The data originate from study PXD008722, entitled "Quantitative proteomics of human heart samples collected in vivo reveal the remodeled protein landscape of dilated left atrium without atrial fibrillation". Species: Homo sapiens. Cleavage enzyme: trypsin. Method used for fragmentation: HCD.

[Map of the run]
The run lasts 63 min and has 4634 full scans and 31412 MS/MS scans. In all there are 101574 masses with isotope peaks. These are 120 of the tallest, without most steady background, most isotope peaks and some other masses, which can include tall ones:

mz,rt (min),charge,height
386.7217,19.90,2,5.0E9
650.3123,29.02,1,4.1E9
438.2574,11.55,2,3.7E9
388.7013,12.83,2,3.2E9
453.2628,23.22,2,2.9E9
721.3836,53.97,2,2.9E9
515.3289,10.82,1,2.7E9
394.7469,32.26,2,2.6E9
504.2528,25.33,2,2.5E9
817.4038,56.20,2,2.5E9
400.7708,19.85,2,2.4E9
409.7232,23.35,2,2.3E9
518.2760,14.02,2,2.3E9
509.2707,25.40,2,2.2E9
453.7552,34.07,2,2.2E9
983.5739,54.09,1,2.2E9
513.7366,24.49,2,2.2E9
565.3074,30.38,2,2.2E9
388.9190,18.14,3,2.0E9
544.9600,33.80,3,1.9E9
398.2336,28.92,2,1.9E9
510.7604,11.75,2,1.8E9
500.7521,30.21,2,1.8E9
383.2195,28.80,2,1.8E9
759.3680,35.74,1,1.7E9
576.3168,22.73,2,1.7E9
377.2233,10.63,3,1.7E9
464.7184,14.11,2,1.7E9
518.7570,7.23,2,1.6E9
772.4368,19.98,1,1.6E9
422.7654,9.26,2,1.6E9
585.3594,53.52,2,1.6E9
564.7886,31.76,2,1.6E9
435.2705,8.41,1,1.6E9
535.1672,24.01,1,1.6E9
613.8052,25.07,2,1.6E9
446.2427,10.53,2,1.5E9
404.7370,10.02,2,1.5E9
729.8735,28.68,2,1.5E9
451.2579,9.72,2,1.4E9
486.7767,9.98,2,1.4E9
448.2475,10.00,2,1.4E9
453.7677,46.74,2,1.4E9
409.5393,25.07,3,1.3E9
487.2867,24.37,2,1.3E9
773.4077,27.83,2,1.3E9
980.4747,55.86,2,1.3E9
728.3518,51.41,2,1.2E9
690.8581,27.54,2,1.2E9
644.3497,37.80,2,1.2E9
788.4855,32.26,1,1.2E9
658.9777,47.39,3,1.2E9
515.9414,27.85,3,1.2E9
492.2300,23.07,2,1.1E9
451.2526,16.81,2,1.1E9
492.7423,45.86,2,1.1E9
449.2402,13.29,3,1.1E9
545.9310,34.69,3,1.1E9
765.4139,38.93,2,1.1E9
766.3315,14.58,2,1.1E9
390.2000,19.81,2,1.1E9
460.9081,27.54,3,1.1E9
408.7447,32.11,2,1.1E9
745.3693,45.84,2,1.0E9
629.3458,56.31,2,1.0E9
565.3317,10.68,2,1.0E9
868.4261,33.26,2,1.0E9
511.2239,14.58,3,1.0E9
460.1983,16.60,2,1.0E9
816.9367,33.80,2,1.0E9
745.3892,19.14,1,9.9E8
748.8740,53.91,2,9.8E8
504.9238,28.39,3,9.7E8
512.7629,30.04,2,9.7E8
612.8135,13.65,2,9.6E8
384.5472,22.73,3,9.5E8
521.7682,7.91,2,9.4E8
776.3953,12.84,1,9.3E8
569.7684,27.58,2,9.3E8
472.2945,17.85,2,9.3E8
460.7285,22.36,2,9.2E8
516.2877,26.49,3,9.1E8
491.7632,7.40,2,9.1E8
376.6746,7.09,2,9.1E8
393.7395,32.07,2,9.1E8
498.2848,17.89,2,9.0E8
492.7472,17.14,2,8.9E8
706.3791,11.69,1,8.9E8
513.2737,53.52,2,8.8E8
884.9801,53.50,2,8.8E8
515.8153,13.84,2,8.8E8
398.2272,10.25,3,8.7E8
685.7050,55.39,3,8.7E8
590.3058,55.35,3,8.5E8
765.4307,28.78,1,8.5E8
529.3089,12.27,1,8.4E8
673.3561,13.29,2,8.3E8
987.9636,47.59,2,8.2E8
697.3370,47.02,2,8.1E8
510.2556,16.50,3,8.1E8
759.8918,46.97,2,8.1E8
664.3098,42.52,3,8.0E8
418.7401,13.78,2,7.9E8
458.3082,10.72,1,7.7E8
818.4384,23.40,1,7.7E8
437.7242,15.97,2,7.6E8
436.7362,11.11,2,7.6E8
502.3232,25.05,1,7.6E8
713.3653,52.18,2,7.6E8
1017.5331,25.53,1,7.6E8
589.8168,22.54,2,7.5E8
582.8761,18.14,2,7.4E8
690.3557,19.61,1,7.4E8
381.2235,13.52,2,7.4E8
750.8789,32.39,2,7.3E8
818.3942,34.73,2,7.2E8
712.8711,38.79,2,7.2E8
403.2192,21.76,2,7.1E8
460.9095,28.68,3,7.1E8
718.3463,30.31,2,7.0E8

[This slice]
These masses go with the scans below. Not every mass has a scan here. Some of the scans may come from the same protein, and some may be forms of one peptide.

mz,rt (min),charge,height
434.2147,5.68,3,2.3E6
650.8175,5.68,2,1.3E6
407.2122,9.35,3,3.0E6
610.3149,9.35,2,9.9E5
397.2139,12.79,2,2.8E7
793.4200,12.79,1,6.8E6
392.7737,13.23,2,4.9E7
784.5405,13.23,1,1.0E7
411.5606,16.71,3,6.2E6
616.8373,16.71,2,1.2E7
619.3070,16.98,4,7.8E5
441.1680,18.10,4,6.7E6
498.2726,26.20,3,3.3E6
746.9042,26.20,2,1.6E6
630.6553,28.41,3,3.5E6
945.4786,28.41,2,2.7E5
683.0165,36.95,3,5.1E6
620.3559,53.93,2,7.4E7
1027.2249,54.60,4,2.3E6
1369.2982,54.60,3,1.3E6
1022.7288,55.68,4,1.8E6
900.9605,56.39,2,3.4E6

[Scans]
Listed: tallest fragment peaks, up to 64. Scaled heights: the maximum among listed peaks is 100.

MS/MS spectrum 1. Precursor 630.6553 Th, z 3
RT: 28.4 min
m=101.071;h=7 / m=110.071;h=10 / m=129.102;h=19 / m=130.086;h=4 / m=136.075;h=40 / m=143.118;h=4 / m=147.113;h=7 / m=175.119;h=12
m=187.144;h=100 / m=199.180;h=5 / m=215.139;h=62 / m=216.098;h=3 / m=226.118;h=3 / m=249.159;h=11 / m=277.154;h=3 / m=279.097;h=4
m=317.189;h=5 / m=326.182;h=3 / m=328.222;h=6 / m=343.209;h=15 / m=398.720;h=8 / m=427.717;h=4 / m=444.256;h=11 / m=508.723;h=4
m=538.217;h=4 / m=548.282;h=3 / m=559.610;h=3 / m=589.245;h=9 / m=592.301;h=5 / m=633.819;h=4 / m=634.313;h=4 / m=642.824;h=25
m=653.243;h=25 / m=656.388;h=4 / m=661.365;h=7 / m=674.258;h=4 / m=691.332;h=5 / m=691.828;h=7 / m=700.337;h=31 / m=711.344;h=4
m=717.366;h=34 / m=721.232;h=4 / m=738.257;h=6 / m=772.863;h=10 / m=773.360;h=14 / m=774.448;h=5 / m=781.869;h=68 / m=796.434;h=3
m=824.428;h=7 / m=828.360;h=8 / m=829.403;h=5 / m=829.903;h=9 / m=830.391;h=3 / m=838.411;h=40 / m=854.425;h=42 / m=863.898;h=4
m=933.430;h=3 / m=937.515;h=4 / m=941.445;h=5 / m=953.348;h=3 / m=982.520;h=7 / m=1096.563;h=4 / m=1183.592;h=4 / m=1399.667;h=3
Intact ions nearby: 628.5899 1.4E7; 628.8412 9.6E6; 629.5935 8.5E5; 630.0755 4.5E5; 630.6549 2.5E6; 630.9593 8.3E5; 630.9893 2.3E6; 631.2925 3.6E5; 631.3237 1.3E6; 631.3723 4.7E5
Assignments:
y(1) +R	175.119
y(3) +PA	343.209
y(4) +T	444.256
y(6) +SW	717.366
y(7) +H	854.425
y(7) 2+	427.717
y(8) +K	982.520
y(9) +N	1096.563
y(10) +S	1183.592
y(10) 2+	592.301
y(11) 2+ +T	642.824
y(12) +D	1399.667
y(12) 2+	700.337
y(13) 2+ +Y	781.869
y(14) 2+ +I	838.411
b(2) +TL	215.139
b(3) +I	328.222
y(3)-NH3	326.182
y(11)-H2O 2+	633.819
y(11)-NH3 2+	634.313
y(12)-H2O 2+	691.332
y(12)-NH3 2+	691.828
y(13)-H2O 2+	772.863
y(13)-NH3 2+	773.360
y(14)-H2O 2+	829.403
y(14)-NH3 2+	829.903
a(2)	187.144
internal IY-CO	249.159
internal IY	277.154
internal YD	279.097
imm. H	110.071
imm. Y	136.075
ID: TLIYDTSNKHSWTPAR [99%]
From: Immunoglobulin lambda variable 7-46 (IGLV7-46, A0A075B6I9)

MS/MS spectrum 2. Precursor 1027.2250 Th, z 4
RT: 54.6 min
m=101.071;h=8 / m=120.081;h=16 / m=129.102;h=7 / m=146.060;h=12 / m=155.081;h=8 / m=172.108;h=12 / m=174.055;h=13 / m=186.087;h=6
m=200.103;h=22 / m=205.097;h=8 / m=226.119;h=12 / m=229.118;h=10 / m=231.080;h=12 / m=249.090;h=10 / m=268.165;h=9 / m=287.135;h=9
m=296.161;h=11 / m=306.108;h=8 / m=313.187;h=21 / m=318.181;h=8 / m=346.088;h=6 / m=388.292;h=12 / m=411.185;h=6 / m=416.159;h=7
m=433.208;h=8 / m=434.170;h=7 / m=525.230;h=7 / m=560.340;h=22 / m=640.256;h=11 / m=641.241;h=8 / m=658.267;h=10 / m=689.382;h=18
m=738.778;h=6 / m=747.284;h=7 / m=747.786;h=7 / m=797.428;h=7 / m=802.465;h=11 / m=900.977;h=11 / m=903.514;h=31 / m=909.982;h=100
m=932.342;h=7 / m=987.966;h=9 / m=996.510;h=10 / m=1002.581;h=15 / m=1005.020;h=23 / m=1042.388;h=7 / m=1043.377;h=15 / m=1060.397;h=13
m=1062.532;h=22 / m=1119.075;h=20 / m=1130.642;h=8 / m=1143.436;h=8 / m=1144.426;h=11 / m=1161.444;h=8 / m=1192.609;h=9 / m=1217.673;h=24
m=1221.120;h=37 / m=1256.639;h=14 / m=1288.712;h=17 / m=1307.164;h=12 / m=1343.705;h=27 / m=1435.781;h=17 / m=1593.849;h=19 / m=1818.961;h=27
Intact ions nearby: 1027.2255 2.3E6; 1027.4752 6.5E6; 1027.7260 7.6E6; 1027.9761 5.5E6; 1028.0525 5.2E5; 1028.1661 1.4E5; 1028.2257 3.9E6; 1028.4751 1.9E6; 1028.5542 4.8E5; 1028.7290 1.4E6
Assignments:
y(3) +KLK	388.292
y(5) +GD	560.340
y(6) +E	689.382
y(7) +L	802.465
y(8) +T	903.514
y(9) +V	1002.581
y(10) +Q	1130.642
y(11) +S	1217.673
y(12) +A	1288.712
y(13) +F	1435.781
y(15) +GT	1593.849
y(15) 2+	797.428
y(17) +PQ	1818.961
y(17) 2+	909.982
y(18) 2+ +W(kyn)	1005.020
y(19) 2+ +D	1062.532
y(20) 2+ +L	1119.075
y(21) 2+ +F	1192.609
y(22) 2+ +G	1221.120
y(23) 2+ +A	1256.639
y(24) 2+ +T	1307.164
b(2) +QA	200.103
b(3) +I	313.187
b(6) +DDD	658.267
b(8) +C(cam)N	932.342
b(9) +Q	1060.397
b(10) +T	1161.444
y(1)-H2O	129.102
y(17)-H2O 2+	900.977
y(18)-NH3 2+	996.510
b(3)-NH3	296.161
b(4)-NH3	411.185
b(5)-H2O	525.230
b(6)-H2O	640.256
b(6)-NH3	641.241
b(9)-H2O	1042.388
b(9)-NH3	1043.377
b(10)-H2O	1143.436
b(10)-NH3	1144.426
a(1)	101.071
a(2)	172.108
internal GQ	186.087
internal GF	205.097
internal PQ	226.119
internal ID	229.118
internal M(ox)T-H2O	231.080
internal M(ox)T	249.090
internal QTG	287.135
internal DW(kyn)	306.108
internal GFL	318.181
internal DDD	346.088
internal GFLD	433.208
internal TGQM(ox)	434.170
imm. F	120.081
ID: QAIDDDC(cam)NQTGQM(ox)TAGFLDW(kyn)PQGTFASQVTLEGDKLK [90%]
From: Electron transfer flavoprotein subunit beta (ETFB, P38117)

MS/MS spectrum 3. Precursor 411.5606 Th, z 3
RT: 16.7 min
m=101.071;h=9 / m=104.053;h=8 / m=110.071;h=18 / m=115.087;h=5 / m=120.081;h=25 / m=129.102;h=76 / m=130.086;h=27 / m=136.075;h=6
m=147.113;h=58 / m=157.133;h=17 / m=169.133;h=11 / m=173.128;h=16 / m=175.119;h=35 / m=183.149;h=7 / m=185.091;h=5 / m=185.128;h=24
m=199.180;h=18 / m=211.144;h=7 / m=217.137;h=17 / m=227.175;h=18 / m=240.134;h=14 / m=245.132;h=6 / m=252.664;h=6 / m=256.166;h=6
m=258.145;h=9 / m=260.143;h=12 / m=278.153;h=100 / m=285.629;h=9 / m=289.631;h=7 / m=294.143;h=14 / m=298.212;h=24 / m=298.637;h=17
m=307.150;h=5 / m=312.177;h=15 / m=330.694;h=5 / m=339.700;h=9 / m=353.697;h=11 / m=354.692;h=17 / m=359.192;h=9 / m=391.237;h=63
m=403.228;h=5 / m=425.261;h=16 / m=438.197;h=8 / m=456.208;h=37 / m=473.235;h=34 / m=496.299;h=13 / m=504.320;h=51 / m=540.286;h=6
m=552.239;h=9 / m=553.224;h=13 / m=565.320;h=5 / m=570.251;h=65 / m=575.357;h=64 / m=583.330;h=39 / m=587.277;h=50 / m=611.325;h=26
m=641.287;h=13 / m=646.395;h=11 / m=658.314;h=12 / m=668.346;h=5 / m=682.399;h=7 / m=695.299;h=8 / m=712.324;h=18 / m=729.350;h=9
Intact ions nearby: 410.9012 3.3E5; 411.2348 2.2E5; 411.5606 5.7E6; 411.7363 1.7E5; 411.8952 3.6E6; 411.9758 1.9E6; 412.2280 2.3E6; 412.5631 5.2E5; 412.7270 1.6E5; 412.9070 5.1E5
Assignments:
y(1) +K	147.113
y(2) +M	278.153
y(3) +I	391.237
y(4) +I	504.320
y(4) 2+	252.664
y(5) +A	575.357
y(6) +A	646.395
b(2) +KE	258.145
b(3) +T	359.192
b(4) +N	473.235
b(5) +N	587.277
b(5) 2+	294.143
b(6) +A	658.314
b(7) +A	729.350
y(1)-H2O	129.102
y(1)-NH3	130.086
y(2)-H2O	260.143
b(2)-H2O	240.134
b(4)-NH3	456.208
b(5)-NH3	570.251
b(5)-NH3 2+	285.629
b(6)-NH3	641.287
b(7)-NH3	712.324
internal AI-CO	157.133
internal AI	185.128
internal II-CO	199.180
internal IM-CO	217.137
internal II	227.175
internal IM	245.132
internal AAI	256.166
internal AII	298.212
imm. M	104.053
ID: KETNNAAIIMK [99%]
From: Glia maturation factor beta (GMFB, P60983)

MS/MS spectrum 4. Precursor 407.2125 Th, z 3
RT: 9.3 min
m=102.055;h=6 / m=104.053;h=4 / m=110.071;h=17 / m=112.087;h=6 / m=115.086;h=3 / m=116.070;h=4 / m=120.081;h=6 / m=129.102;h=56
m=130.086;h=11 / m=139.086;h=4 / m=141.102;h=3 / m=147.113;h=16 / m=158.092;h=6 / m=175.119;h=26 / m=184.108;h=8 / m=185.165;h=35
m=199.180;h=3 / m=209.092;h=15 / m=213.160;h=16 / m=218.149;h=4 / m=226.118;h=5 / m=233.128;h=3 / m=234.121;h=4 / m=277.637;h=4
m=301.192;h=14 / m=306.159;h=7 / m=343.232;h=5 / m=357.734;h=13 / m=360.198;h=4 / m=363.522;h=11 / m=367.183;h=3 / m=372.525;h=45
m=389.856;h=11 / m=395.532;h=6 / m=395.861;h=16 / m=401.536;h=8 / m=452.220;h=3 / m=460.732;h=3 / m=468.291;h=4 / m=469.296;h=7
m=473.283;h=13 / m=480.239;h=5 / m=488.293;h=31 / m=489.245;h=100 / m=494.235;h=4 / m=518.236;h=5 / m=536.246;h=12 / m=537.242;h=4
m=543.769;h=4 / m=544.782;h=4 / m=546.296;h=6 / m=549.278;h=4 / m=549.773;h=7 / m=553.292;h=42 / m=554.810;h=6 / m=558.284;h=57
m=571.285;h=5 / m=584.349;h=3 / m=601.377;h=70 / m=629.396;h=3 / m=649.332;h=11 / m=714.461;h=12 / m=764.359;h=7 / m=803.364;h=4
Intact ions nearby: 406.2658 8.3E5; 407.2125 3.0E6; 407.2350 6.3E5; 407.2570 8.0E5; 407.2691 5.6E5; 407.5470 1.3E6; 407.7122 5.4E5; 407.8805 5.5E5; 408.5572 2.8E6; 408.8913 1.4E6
Assignments:
y(1) +R	175.119
y(2) +M	306.159
y(4) +ET	536.246
y(5) +L	649.332
y(6) +D	764.359
y(7) 2+ +R	460.732
y(8) 2+ +G	489.245
y(9) 2+ +K	553.292
y(1)-NH3	158.092
y(4)-H2O	518.236
y(7)-NH3 2+	452.220
y(8)-H2O 2+	480.239
y(9)-NH3 2+	544.782
b(2)-NH3	226.118
b(5)-NH3 2+	277.637
parent-NH3 3+	401.536
imm. E	102.055
imm. M	104.053
imm. R-NH3	112.087
ID: NKGRDLETMR [99%]
From: Importin subunit alpha-3 (KPNA4, O00629)

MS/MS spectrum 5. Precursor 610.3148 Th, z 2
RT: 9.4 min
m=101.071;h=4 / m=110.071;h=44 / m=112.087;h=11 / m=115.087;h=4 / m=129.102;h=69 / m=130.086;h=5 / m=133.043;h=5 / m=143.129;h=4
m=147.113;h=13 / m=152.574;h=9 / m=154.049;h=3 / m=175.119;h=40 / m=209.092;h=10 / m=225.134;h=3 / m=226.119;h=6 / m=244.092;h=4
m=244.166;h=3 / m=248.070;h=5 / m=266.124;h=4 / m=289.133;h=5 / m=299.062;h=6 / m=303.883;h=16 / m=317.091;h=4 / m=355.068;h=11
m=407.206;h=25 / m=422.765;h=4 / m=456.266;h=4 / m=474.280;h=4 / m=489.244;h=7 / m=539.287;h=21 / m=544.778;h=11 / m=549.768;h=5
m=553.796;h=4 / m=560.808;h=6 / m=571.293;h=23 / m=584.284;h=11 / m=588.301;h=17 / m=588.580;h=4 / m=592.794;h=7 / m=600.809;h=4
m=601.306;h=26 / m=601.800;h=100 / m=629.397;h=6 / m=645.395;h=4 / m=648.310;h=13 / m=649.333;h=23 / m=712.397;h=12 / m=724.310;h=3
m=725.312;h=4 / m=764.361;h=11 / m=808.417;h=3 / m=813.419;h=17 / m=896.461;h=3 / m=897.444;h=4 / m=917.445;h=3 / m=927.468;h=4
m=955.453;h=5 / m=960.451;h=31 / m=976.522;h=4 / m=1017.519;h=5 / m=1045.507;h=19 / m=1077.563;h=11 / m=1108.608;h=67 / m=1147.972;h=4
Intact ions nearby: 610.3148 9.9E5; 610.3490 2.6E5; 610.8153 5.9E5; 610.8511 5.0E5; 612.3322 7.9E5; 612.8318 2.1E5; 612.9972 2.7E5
Same neutral mass as scan 4, at another charge and at about the same time. Recurring here: scan 4's y(1), y(5), y(6) and y(8) 2+.
Assignments:
y(1) +R	175.119
y(3) +TM	407.206
y(5) +LE	649.333
y(6) +D	764.361
y(8) 2+ +GR	489.244
b(4)	456.266
b(5) +D	571.293
b(7) +LE	813.419
b(9) +TM	1045.507
y(2)-NH3	289.133
y(8)-NH3	960.451
y(9)-NH3 2+	544.778
b(2)-H2O	225.134
b(2)-NH3	226.119
b(8)-H2O	896.461
b(8)-NH3	897.444
a(9)	1017.519
parent-H2O 2+	601.306
parent-NH3 2+	601.800
imm. R-NH3	112.087
ID: NKGRDLETMR [98%]
From: Importin subunit alpha-3 (KPNA4, O00629)

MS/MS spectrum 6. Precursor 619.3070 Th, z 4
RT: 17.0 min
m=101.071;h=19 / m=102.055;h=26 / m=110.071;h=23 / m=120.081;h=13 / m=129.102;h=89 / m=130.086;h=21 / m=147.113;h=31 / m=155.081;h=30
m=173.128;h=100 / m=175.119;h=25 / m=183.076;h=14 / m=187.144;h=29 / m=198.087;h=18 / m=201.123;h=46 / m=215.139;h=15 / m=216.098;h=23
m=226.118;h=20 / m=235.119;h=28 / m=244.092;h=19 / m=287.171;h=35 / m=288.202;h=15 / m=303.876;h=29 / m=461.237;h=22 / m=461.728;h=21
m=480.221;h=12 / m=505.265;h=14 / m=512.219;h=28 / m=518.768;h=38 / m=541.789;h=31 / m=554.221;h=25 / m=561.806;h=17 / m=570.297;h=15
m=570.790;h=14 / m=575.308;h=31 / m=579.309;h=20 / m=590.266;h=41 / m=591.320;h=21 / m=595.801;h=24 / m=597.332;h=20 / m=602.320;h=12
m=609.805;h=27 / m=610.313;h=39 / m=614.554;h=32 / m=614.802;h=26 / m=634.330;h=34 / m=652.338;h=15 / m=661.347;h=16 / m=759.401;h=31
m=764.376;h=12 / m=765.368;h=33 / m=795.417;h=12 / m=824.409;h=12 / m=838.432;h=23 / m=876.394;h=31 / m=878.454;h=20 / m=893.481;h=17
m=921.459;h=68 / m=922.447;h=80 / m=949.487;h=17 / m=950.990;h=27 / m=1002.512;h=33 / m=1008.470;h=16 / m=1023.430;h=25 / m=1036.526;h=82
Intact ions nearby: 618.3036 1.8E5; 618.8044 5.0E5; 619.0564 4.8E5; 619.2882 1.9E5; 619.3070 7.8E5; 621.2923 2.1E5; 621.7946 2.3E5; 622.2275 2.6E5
Assignments:
y(1) +K	147.113
y(6)	661.347
y(7) +Y	824.409
y(8) +P	921.459
y(8) 2+	461.237
y(13) 2+	759.401
y(15) 2+ +SA	838.432
y(17) 2+ +PQ	950.990
y(17) 3+	634.330
y(1)-H2O	129.102
y(1)-NH3	130.086
b(2)-NH3	183.076
b(5)-H2O	554.221
a(1)	101.071
parent-NH3 4+	614.554
internal PKENK	597.332
imm. E	102.055
parent-NH3 4+ iso1	614.802
ID: QAENEPQSAPKENKPYALNSEK via the M+2 peak [90%]
From: Secretogranin-2 (SCG2, P13521)

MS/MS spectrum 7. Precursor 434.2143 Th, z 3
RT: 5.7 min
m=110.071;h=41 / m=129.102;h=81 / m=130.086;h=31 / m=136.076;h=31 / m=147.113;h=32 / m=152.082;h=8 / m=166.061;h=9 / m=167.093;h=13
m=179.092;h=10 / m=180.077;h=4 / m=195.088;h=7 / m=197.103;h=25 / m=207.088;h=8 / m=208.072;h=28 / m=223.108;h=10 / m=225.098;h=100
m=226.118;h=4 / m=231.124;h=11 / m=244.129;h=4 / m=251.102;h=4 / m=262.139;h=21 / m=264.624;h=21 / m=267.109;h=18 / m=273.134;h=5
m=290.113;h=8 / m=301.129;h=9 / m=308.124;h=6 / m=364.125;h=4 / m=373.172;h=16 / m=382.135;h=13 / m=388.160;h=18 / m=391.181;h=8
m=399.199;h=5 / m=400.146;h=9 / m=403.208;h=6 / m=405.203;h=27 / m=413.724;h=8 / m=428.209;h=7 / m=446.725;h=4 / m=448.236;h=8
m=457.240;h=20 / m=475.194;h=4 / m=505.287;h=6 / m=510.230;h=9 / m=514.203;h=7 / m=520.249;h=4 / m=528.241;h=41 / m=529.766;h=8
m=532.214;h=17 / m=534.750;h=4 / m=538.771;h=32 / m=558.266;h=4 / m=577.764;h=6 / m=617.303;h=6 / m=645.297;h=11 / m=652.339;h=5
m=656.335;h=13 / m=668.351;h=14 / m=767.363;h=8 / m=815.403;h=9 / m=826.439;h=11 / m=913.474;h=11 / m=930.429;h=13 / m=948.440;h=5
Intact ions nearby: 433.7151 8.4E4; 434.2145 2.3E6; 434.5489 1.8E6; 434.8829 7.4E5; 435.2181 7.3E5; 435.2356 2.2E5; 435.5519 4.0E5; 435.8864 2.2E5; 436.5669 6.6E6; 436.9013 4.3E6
Assignments:
y(1) +K	147.113
y(2) +D	262.139
y(3) +E	391.181
y(4) +H	528.241
y(4) 2+	264.624
y(5) +K	656.335
y(7) +GL	826.439
y(7) 2+	413.724
y(8) +S	913.474
y(8) 2+	457.240
y(9) 2+ +Y	538.771
y(10) 3+ +H	405.203
b(2) +SH	225.098
b(3) +Y	388.160
b(4) +S	475.194
b(5) +G	532.214
b(6) +L	645.297
b(9) 2+ +KHE	520.249
b(10) 2+ +D	577.764
y(1)-H2O	129.102
y(1)-NH3	130.086
y(2)-H2O	244.129
y(3)-H2O	373.172
y(4)-H2O	510.230
y(8)-H2O 2+	448.236
y(9)-H2O 2+	529.766
b(2)-H2O	207.088
b(5)-H2O	514.203
b(8)-H2O 2+	446.725
a(2)	197.103
a(6)	617.303
parent-H2O 3+	428.209
internal YS-CO	223.108
internal YS	251.102
internal HE	267.109
internal HY-CO	273.134
internal YSG-H2O	290.113
internal HY	301.129
internal YSG	308.124
internal HED-H2O	364.125
internal HED	382.135
imm. H	110.071
imm. Y	136.076
ID: SHYSGLKHEDK [99%]
From: SERPINE1 mRNA-binding protein 1 (SERBP1, Q8NC51)

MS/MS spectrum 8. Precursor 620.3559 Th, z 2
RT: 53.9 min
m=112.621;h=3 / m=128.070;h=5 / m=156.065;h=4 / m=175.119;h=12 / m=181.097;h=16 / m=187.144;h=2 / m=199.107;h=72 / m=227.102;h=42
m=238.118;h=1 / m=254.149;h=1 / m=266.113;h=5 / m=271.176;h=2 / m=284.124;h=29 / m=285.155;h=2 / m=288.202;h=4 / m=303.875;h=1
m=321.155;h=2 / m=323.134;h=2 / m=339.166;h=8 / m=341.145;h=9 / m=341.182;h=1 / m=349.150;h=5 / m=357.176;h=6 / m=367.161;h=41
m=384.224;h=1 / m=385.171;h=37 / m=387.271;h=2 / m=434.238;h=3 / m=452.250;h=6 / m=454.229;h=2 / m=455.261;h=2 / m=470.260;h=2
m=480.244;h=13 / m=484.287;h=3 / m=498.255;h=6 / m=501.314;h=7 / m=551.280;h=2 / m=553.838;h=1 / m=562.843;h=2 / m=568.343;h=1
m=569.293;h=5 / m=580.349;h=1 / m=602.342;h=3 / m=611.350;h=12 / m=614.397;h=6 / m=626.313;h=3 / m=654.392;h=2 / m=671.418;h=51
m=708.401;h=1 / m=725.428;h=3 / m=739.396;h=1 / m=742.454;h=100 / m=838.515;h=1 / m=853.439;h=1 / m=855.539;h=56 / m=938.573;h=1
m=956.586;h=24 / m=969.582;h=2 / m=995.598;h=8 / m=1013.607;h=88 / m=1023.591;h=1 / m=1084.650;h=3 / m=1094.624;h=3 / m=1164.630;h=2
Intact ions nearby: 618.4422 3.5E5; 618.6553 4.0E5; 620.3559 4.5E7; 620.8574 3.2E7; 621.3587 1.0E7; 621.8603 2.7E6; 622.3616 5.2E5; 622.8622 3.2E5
Assignments: -
ID: unknown

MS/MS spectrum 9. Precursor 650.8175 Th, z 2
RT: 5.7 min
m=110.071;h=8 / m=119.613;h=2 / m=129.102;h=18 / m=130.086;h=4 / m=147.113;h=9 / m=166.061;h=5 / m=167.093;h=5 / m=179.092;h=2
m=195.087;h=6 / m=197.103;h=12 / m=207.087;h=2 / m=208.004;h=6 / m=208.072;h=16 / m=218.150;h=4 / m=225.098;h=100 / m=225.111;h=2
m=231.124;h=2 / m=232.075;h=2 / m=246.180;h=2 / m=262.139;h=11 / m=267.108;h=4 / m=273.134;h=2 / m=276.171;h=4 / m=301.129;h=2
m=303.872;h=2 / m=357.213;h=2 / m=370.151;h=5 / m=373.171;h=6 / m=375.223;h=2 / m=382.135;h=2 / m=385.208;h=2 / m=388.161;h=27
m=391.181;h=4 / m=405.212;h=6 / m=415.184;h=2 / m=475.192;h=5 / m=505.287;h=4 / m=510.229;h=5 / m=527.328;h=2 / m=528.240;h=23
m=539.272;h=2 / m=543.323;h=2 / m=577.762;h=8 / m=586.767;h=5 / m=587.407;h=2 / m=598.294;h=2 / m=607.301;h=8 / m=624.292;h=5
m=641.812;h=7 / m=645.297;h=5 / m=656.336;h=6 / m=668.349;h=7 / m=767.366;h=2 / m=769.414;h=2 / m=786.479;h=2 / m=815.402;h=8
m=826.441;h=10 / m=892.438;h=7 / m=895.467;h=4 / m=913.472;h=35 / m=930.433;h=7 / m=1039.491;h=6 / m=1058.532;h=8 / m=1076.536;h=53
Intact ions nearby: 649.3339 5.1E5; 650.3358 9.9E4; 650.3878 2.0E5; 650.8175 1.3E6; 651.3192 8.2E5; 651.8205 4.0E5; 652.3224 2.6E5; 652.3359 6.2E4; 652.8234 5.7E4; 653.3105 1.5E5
Same neutral mass as scan 7, at another charge and at about the same time. Recurring here: scan 7's b(10) 2+, y(1), y(2), y(3), y(4), y(5), y(7) and y(8).
Assignments:
y(1) +K	147.113
y(2) +D	262.139
y(3) +E	391.181
y(4) +H	528.240
y(5) +K	656.336
y(6) +L	769.414
y(7) +G	826.441
y(8) +S	913.472
y(9) +Y	1076.536
y(10) 2+ +H	607.301
b(2) +SH	225.098
b(3) +Y	388.161
b(4) +S	475.192
b(6) +GL	645.297
b(9) +KHE	1039.491
b(10) 2+ +D	577.762
y(1)-H2O	129.102
y(1)-NH3	130.086
y(3)-H2O	373.171
y(4)-H2O	510.229
y(7)-NH3 2+	405.212
y(8)-H2O	895.467
y(9)-H2O	1058.532
y(10)-H2O 2+	598.294
b(2)-H2O	207.087
b(3)-H2O	370.151
b(8)-H2O	892.438
a(2)	197.103
parent-H2O 2+	641.812
internal HE	267.108
internal HY-CO	273.134
internal HY	301.129
internal HED	382.135
imm. H	110.071
ID: SHYSGLKHEDK [99%]
From: SERPINE1 mRNA-binding protein 1 (SERBP1, Q8NC51)

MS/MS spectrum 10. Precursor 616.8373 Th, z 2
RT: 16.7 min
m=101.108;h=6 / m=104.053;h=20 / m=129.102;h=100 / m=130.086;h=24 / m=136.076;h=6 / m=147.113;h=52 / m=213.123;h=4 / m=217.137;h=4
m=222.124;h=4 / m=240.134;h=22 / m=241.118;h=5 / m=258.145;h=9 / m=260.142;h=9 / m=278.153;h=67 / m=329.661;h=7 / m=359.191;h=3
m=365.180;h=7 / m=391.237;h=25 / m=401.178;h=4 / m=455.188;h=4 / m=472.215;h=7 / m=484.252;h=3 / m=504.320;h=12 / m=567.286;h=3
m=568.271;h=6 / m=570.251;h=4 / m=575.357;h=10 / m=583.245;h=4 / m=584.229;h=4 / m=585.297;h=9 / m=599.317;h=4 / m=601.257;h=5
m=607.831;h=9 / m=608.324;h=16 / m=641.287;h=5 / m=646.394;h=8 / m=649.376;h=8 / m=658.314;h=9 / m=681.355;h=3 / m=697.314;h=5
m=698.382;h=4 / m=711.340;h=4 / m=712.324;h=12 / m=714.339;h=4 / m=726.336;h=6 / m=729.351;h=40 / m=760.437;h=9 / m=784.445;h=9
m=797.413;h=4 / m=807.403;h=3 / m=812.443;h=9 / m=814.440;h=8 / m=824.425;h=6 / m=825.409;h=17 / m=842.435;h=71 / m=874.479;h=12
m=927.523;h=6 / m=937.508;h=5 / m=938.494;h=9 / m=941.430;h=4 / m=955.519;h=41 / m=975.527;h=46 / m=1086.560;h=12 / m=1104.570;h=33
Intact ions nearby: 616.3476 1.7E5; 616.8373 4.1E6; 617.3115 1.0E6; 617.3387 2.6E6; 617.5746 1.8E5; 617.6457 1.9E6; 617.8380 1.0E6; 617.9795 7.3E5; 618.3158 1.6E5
Same neutral mass as scan 3, in a different charge state and at about the same time. The peaks in common include that scan's b(6), b(7), y(1), y(2), y(3), y(4), y(5) and y(6).
Assignments:
y(1) +K	147.113
y(2) +M	278.153
y(3) +I	391.237
y(4) +I	504.320
y(5) +A	575.357
y(6) +A	646.394
y(7) +N	760.437
y(8) +N	874.479
y(9) +T	975.527
y(10) +E	1104.570
b(2) +KE	258.145
b(3) +T	359.191
b(6) +NNA	658.314
b(6) 2+	329.661
b(7) +A	729.351
b(7) 2+	365.180
b(8) +I	842.435
b(9) +I	955.519
b(10) +M	1086.560
y(1)-H2O	129.102
y(1)-NH3	130.086
y(2)-H2O	260.142
b(2)-H2O	240.134
b(2)-NH3	241.118
b(5)-NH3	570.251
b(6)-NH3	641.287
b(7)-H2O	711.340
b(7)-NH3	712.324
b(8)-H2O	824.425
b(8)-NH3	825.409
b(9)-H2O	937.508
b(9)-NH3	938.494
a(1)	101.108
a(8)	814.440
a(9)	927.523
parent-H2O 2+	607.831
parent-NH3 2+	608.324
internal TNNA	401.178
imm. M	104.053
ID: KETNNAAIIMK [99%]
From: Glia maturation factor beta (GMFB, P60983)
Another precursor seems to contribute: GIRPAPGYPSQPDHTEK (3+), giving b(7) 649.376, y(6) 726.336, b(8) 812.443, y(8) 941.430

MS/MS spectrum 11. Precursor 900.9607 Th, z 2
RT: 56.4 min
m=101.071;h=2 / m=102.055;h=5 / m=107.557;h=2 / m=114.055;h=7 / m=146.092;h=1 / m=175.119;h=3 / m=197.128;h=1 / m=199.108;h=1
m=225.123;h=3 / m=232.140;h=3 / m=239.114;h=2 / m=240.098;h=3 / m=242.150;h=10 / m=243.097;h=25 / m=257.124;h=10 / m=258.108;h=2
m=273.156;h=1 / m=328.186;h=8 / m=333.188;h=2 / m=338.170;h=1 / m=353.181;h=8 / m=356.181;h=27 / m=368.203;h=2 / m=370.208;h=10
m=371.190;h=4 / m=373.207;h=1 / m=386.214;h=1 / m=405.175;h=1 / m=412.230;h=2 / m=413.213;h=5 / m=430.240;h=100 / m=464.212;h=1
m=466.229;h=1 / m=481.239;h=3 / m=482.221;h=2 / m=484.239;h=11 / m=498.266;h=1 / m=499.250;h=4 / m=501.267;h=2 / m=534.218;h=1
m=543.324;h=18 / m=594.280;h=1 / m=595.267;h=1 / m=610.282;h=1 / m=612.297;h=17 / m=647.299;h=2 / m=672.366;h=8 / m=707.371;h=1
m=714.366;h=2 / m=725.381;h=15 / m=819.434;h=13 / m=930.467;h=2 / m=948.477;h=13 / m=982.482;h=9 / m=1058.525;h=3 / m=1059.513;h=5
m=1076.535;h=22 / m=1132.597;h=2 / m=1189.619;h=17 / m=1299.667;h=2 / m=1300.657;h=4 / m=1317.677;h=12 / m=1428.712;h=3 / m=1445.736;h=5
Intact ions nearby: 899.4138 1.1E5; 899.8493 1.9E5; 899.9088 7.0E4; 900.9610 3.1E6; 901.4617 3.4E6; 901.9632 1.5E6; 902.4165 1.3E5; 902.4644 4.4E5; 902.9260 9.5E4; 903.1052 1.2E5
Assignments:
y(1) +R	175.119
y(2) +G	232.140
y(3) +T	333.188
y(4) +P	430.240
y(5) +I	543.324
y(6) +E	672.366
y(7) +F	819.434
y(8) +E	948.477
y(9) +Q	1076.535
y(10) +L	1189.619
y(11) +Q	1317.677
y(12) +Q	1445.736
b(1) +(ac)-A	114.055
b(2) +E	243.097
b(3) +L	356.181
b(4) +Q	484.239
b(5) +Q	612.297
b(6) +L	725.381
b(8) +QE	982.482
y(4)-H2O	412.230
y(4)-NH3	413.213
y(8)-H2O	930.467
y(9)-H2O	1058.525
y(9)-NH3	1059.513
y(11)-H2O	1299.667
y(11)-NH3	1300.657
y(12)-NH3	1428.712
y(12)-H2O 2+	714.366
b(3)-H2O	338.170
b(4)-H2O	466.229
b(5)-NH3	595.267
b(6)-H2O	707.371
a(3)	328.186
internal PT	199.108
internal QE-H2O	240.098
internal LQ	242.150
internal QQ	257.124
internal QE	258.108
internal ELQ-H2O	353.181
internal LQQ	370.208
internal ELQ	371.190
internal QEF	405.175
internal QQLQ	498.266
internal ELQQ	499.250
internal QEFE	534.218
imm. Q	101.071
imm. E	102.055
ID: (ac)-AELQQLQEFEIPTGR [99%]
From: ABI gene family member 3 (ABI3, Q9P2A4)

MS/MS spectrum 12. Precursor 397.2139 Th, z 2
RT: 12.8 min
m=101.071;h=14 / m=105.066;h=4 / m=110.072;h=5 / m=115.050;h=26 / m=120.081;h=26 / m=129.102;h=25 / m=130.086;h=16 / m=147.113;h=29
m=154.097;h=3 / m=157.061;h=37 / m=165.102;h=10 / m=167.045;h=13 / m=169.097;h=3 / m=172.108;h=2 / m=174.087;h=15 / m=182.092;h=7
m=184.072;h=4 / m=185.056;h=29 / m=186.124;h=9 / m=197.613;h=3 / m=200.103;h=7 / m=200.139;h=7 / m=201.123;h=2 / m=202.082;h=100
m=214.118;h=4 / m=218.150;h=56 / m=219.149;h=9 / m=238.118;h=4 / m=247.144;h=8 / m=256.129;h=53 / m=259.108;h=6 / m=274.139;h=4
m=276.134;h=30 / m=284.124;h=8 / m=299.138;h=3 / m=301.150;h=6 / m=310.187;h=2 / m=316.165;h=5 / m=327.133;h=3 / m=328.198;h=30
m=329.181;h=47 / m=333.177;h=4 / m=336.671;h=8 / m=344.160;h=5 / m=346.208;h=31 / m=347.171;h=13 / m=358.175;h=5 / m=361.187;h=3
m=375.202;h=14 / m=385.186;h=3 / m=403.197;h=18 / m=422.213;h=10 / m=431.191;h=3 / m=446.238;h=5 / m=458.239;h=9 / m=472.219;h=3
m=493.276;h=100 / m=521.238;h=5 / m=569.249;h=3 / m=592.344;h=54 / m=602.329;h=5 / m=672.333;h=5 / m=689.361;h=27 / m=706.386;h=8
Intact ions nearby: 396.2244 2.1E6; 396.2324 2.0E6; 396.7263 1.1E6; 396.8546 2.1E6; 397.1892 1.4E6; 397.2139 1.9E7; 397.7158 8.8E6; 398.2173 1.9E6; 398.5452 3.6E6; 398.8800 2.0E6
Assignments:
y(1) +K	147.113
y(2) +A	218.150
y(3) +Q	346.208
y(4) +F	493.276
y(4) 2+	247.144
y(5) +V	592.344
y(6) +N	706.386
b(2) +SN	202.082
b(3) +V	301.150
y(1)-H2O	129.102
y(1)-NH3	130.086
y(2)-H2O	200.139
y(2)-NH3	201.123
y(3)-H2O	328.198
y(3)-NH3	329.181
y(6)-NH3	689.361
b(2)-H2O	184.072
b(2)-NH3	185.056
b(3)-NH3	284.124
b(4)-NH3	431.191
a(2)	174.087
internal QA-CO	172.108
internal NV-CO	186.124
internal QA	200.103
internal NV	214.118
internal FQ	276.134
internal FQA	347.171
internal NVF	361.187
internal VFQ	375.202
internal VFQA	446.238
imm. Q	101.071
imm. F	120.081
ID: SNVFQAK [99%]
From: DDB1- and CUL4-associated factor 8 (DCAF8, Q5TAQ9)

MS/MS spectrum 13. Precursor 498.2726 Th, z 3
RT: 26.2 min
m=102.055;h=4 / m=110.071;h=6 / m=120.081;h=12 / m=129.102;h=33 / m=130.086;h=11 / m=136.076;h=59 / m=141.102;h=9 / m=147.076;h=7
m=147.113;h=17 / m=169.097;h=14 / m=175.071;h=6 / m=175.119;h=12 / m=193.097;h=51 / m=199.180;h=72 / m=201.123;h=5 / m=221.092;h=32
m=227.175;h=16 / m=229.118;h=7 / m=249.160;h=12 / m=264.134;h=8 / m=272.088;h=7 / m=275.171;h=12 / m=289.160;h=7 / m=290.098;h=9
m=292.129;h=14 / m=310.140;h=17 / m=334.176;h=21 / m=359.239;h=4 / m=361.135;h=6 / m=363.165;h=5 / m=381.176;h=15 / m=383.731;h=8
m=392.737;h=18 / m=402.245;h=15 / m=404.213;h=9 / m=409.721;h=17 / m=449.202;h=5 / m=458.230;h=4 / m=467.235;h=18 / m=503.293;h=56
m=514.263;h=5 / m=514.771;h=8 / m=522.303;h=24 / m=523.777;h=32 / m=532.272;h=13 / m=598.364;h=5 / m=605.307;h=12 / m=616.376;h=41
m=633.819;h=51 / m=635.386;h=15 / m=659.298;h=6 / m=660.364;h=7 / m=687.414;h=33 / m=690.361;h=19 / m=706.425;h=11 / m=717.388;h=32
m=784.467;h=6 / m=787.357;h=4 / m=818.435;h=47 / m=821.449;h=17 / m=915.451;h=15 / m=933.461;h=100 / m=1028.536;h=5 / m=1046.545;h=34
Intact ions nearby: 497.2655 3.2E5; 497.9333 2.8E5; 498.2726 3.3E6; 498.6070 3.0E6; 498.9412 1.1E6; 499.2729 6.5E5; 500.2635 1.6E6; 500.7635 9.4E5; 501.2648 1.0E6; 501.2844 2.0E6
Assignments:
y(1) +K	147.113
y(3) +GA	275.171
y(4) +E	404.213
y(5) +Q	532.272
y(6) +K	660.364
y(7) +G	717.388
y(8) +T	818.435
y(8) 2+	409.721
y(9) +N(deam)	933.461
y(9) 2+	467.235
y(10) +I	1046.545
y(10) 2+	523.777
y(11) 2+ +Y	605.307
y(12) 2+ +G	633.819
y(13) 2+ +L	690.361
b(2) +IL	227.175
y(1)-H2O	129.102
y(1)-NH3	130.086
y(2)-NH3	201.123
y(5)-H2O	514.263
y(9)-H2O	915.451
y(9)-H2O 2+	458.230
y(10)-H2O	1028.536
y(10)-H2O 2+	514.771
a(2)	199.180
internal GY-CO	193.097
internal GY	221.092
internal IN(deam)	229.118
internal LGY	334.176
internal GYIN(deam)	449.202
imm. E	102.055
imm. Y	136.076
ID: ILGYIN(deam)TGKQEGAK [99%]
From: Aldehyde dehydrogenase, mitochondrial (ALDH2, P05091)

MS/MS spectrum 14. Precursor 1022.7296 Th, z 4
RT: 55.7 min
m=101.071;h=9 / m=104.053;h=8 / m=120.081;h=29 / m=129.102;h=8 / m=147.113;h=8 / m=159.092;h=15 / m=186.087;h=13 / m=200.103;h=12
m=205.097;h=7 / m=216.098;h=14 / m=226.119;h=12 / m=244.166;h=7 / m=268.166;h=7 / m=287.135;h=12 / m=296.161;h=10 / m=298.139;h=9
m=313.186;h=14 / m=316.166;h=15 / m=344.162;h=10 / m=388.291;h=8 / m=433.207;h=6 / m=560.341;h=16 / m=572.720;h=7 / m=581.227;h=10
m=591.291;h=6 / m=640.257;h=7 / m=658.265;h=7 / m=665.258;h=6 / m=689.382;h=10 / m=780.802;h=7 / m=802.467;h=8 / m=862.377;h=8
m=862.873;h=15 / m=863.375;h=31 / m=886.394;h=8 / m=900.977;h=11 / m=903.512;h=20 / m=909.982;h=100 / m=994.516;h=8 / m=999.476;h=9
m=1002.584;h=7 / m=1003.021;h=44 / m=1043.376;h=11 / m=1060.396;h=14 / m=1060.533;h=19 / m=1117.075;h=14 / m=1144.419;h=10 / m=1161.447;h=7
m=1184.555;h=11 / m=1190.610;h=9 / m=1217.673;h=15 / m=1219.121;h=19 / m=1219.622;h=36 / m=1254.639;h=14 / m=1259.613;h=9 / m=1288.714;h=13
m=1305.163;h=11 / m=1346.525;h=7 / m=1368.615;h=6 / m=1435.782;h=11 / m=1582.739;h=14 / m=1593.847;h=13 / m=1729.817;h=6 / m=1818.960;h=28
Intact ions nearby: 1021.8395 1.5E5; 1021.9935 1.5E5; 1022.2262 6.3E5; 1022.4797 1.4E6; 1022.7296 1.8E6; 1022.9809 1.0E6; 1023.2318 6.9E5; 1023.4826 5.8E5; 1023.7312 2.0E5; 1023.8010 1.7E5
Assignments:
y(1) +K	147.113
y(3) +KL	388.291
y(5) +GD	560.341
y(6) +E	689.382
y(7) +L	802.467
y(8) +T	903.512
y(9) +V	1002.584
y(11) +SQ	1217.673
y(12) +A	1288.714
y(13) +F	1435.782
y(15) +GT	1593.847
y(17) +PQ	1818.960
y(17) 2+	909.982
y(18) 2+ +W	1003.021
y(19) 2+ +D	1060.533
y(20) 2+ +L	1117.075
y(21) 2+ +F	1190.610
y(22) 2+ +G	1219.121
y(23) 2+ +A	1254.639
y(24) 2+ +T	1305.163
b(2) +QA	200.103
b(3) +I	313.186
b(6) +DDD	658.265
b(9) +C(cam)NQ	1060.396
b(10) +T	1161.447
b(12) +GQ	1346.525
y(1)-H2O	129.102
y(17)-H2O 2+	900.977
y(18)-NH3 2+	994.516
b(3)-NH3	296.161
b(6)-H2O	640.257
b(9)-NH3	1043.376
b(10)-NH3	1144.419
a(1)	101.071
internal GQ	186.087
internal GF	205.097
internal SQ	216.098
internal PQ	226.119
internal QTG	287.135
internal GFLD	433.207
imm. M	104.053
imm. F	120.081
imm. W	159.092
y(22) 2+ iso1	1219.622
ID: QAIDDDC(cam)NQTGQMTAGFLDWPQGTFASQVTLEGDKLK via the M+2 peak [99%]
From: Electron transfer flavoprotein subunit beta (ETFB, P38117)

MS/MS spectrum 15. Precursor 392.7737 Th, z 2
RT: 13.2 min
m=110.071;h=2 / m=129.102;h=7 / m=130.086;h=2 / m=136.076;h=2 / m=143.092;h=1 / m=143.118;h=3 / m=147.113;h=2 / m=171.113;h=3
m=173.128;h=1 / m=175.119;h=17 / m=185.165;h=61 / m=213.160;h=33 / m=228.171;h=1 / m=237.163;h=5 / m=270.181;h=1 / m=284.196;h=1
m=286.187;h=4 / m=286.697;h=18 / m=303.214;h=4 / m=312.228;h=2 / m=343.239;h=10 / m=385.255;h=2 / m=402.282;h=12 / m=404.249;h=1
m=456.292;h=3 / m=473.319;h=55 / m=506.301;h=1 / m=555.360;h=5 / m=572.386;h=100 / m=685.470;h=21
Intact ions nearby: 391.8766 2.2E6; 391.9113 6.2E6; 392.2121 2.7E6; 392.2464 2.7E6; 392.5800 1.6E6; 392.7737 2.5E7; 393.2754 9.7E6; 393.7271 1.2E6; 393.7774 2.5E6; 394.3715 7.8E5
Assignments:
y(1) +R	175.119
y(2) +K	303.214
y(3) +V	402.282
y(4) +A	473.319
y(4) 2+	237.163
y(5) +V	572.386
y(5) 2+	286.697
y(6) +L	685.470
y(6) 2+	343.239
b(2) +VL	213.160
b(3) +V	312.228
y(2)-NH3	286.187
y(3)-NH3	385.255
y(4)-NH3	456.292
y(5)-NH3	555.360
a(2)	185.165
internal VA-CO	143.118
internal VA	171.113
internal VK	228.171
internal VAV	270.181
internal LVA	284.196
ID: VLVAVKR [99%]
From: Electron transfer flavoprotein subunit beta (ETFB, P38117)

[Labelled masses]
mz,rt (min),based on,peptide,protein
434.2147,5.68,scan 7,SHYSGLKHEDK,SERBP1
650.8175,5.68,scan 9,SHYSGLKHEDK,SERBP1
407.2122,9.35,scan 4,NKGRDLETMR,KPNA4
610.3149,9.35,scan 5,NKGRDLETMR,KPNA4
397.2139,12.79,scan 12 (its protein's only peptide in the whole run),SNVFQAK,DCAF8 (rests on one peptide)
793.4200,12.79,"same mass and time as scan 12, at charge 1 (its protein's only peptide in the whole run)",SNVFQAK,DCAF8 (rests on one peptide)
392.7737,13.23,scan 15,VLVAVKR,ETFB
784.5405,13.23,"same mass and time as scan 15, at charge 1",VLVAVKR,ETFB
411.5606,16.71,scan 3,KETNNAAIIMK,GMFB
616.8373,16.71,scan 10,KETNNAAIIMK,GMFB
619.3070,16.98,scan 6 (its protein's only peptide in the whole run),QAENEPQSAPKENKPYALNSEK via the M+2 peak,SCG2 (rests on one peptide)
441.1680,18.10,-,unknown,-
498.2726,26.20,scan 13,ILGYIN(deam)TGKQEGAK,ALDH2
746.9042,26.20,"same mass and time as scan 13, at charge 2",ILGYIN(deam)TGKQEGAK,ALDH2
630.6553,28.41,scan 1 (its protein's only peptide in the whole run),TLIYDTSNKHSWTPAR,IGLV7-46 (rests on one peptide)
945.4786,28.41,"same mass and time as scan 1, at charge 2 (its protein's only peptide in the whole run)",TLIYDTSNKHSWTPAR,IGLV7-46 (rests on one peptide)
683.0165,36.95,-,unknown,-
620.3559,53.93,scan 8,unknown,-
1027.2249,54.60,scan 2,QAIDDDC(cam)NQTGQM(ox)TAGFLDW(kyn)PQGTFASQVTLEGDKLK,ETFB
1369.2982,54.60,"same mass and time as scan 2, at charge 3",QAIDDDC(cam)NQTGQM(ox)TAGFLDW(kyn)PQGTFASQVTLEGDKLK,ETFB
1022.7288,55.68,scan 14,QAIDDDC(cam)NQTGQMTAGFLDWPQGTFASQVTLEGDKLK via the M+2 peak,ETFB
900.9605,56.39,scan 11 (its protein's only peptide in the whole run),(ac)-AELQQLQEFEIPTGR,ABI3 (rests on one peptide)

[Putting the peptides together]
- Scans 2, 14 and 15: 2 peptides of Electron transfer flavoprotein subunit beta (ETFB, P38117). These scans cover residues 6-12 and 125-161 of its 255 residues.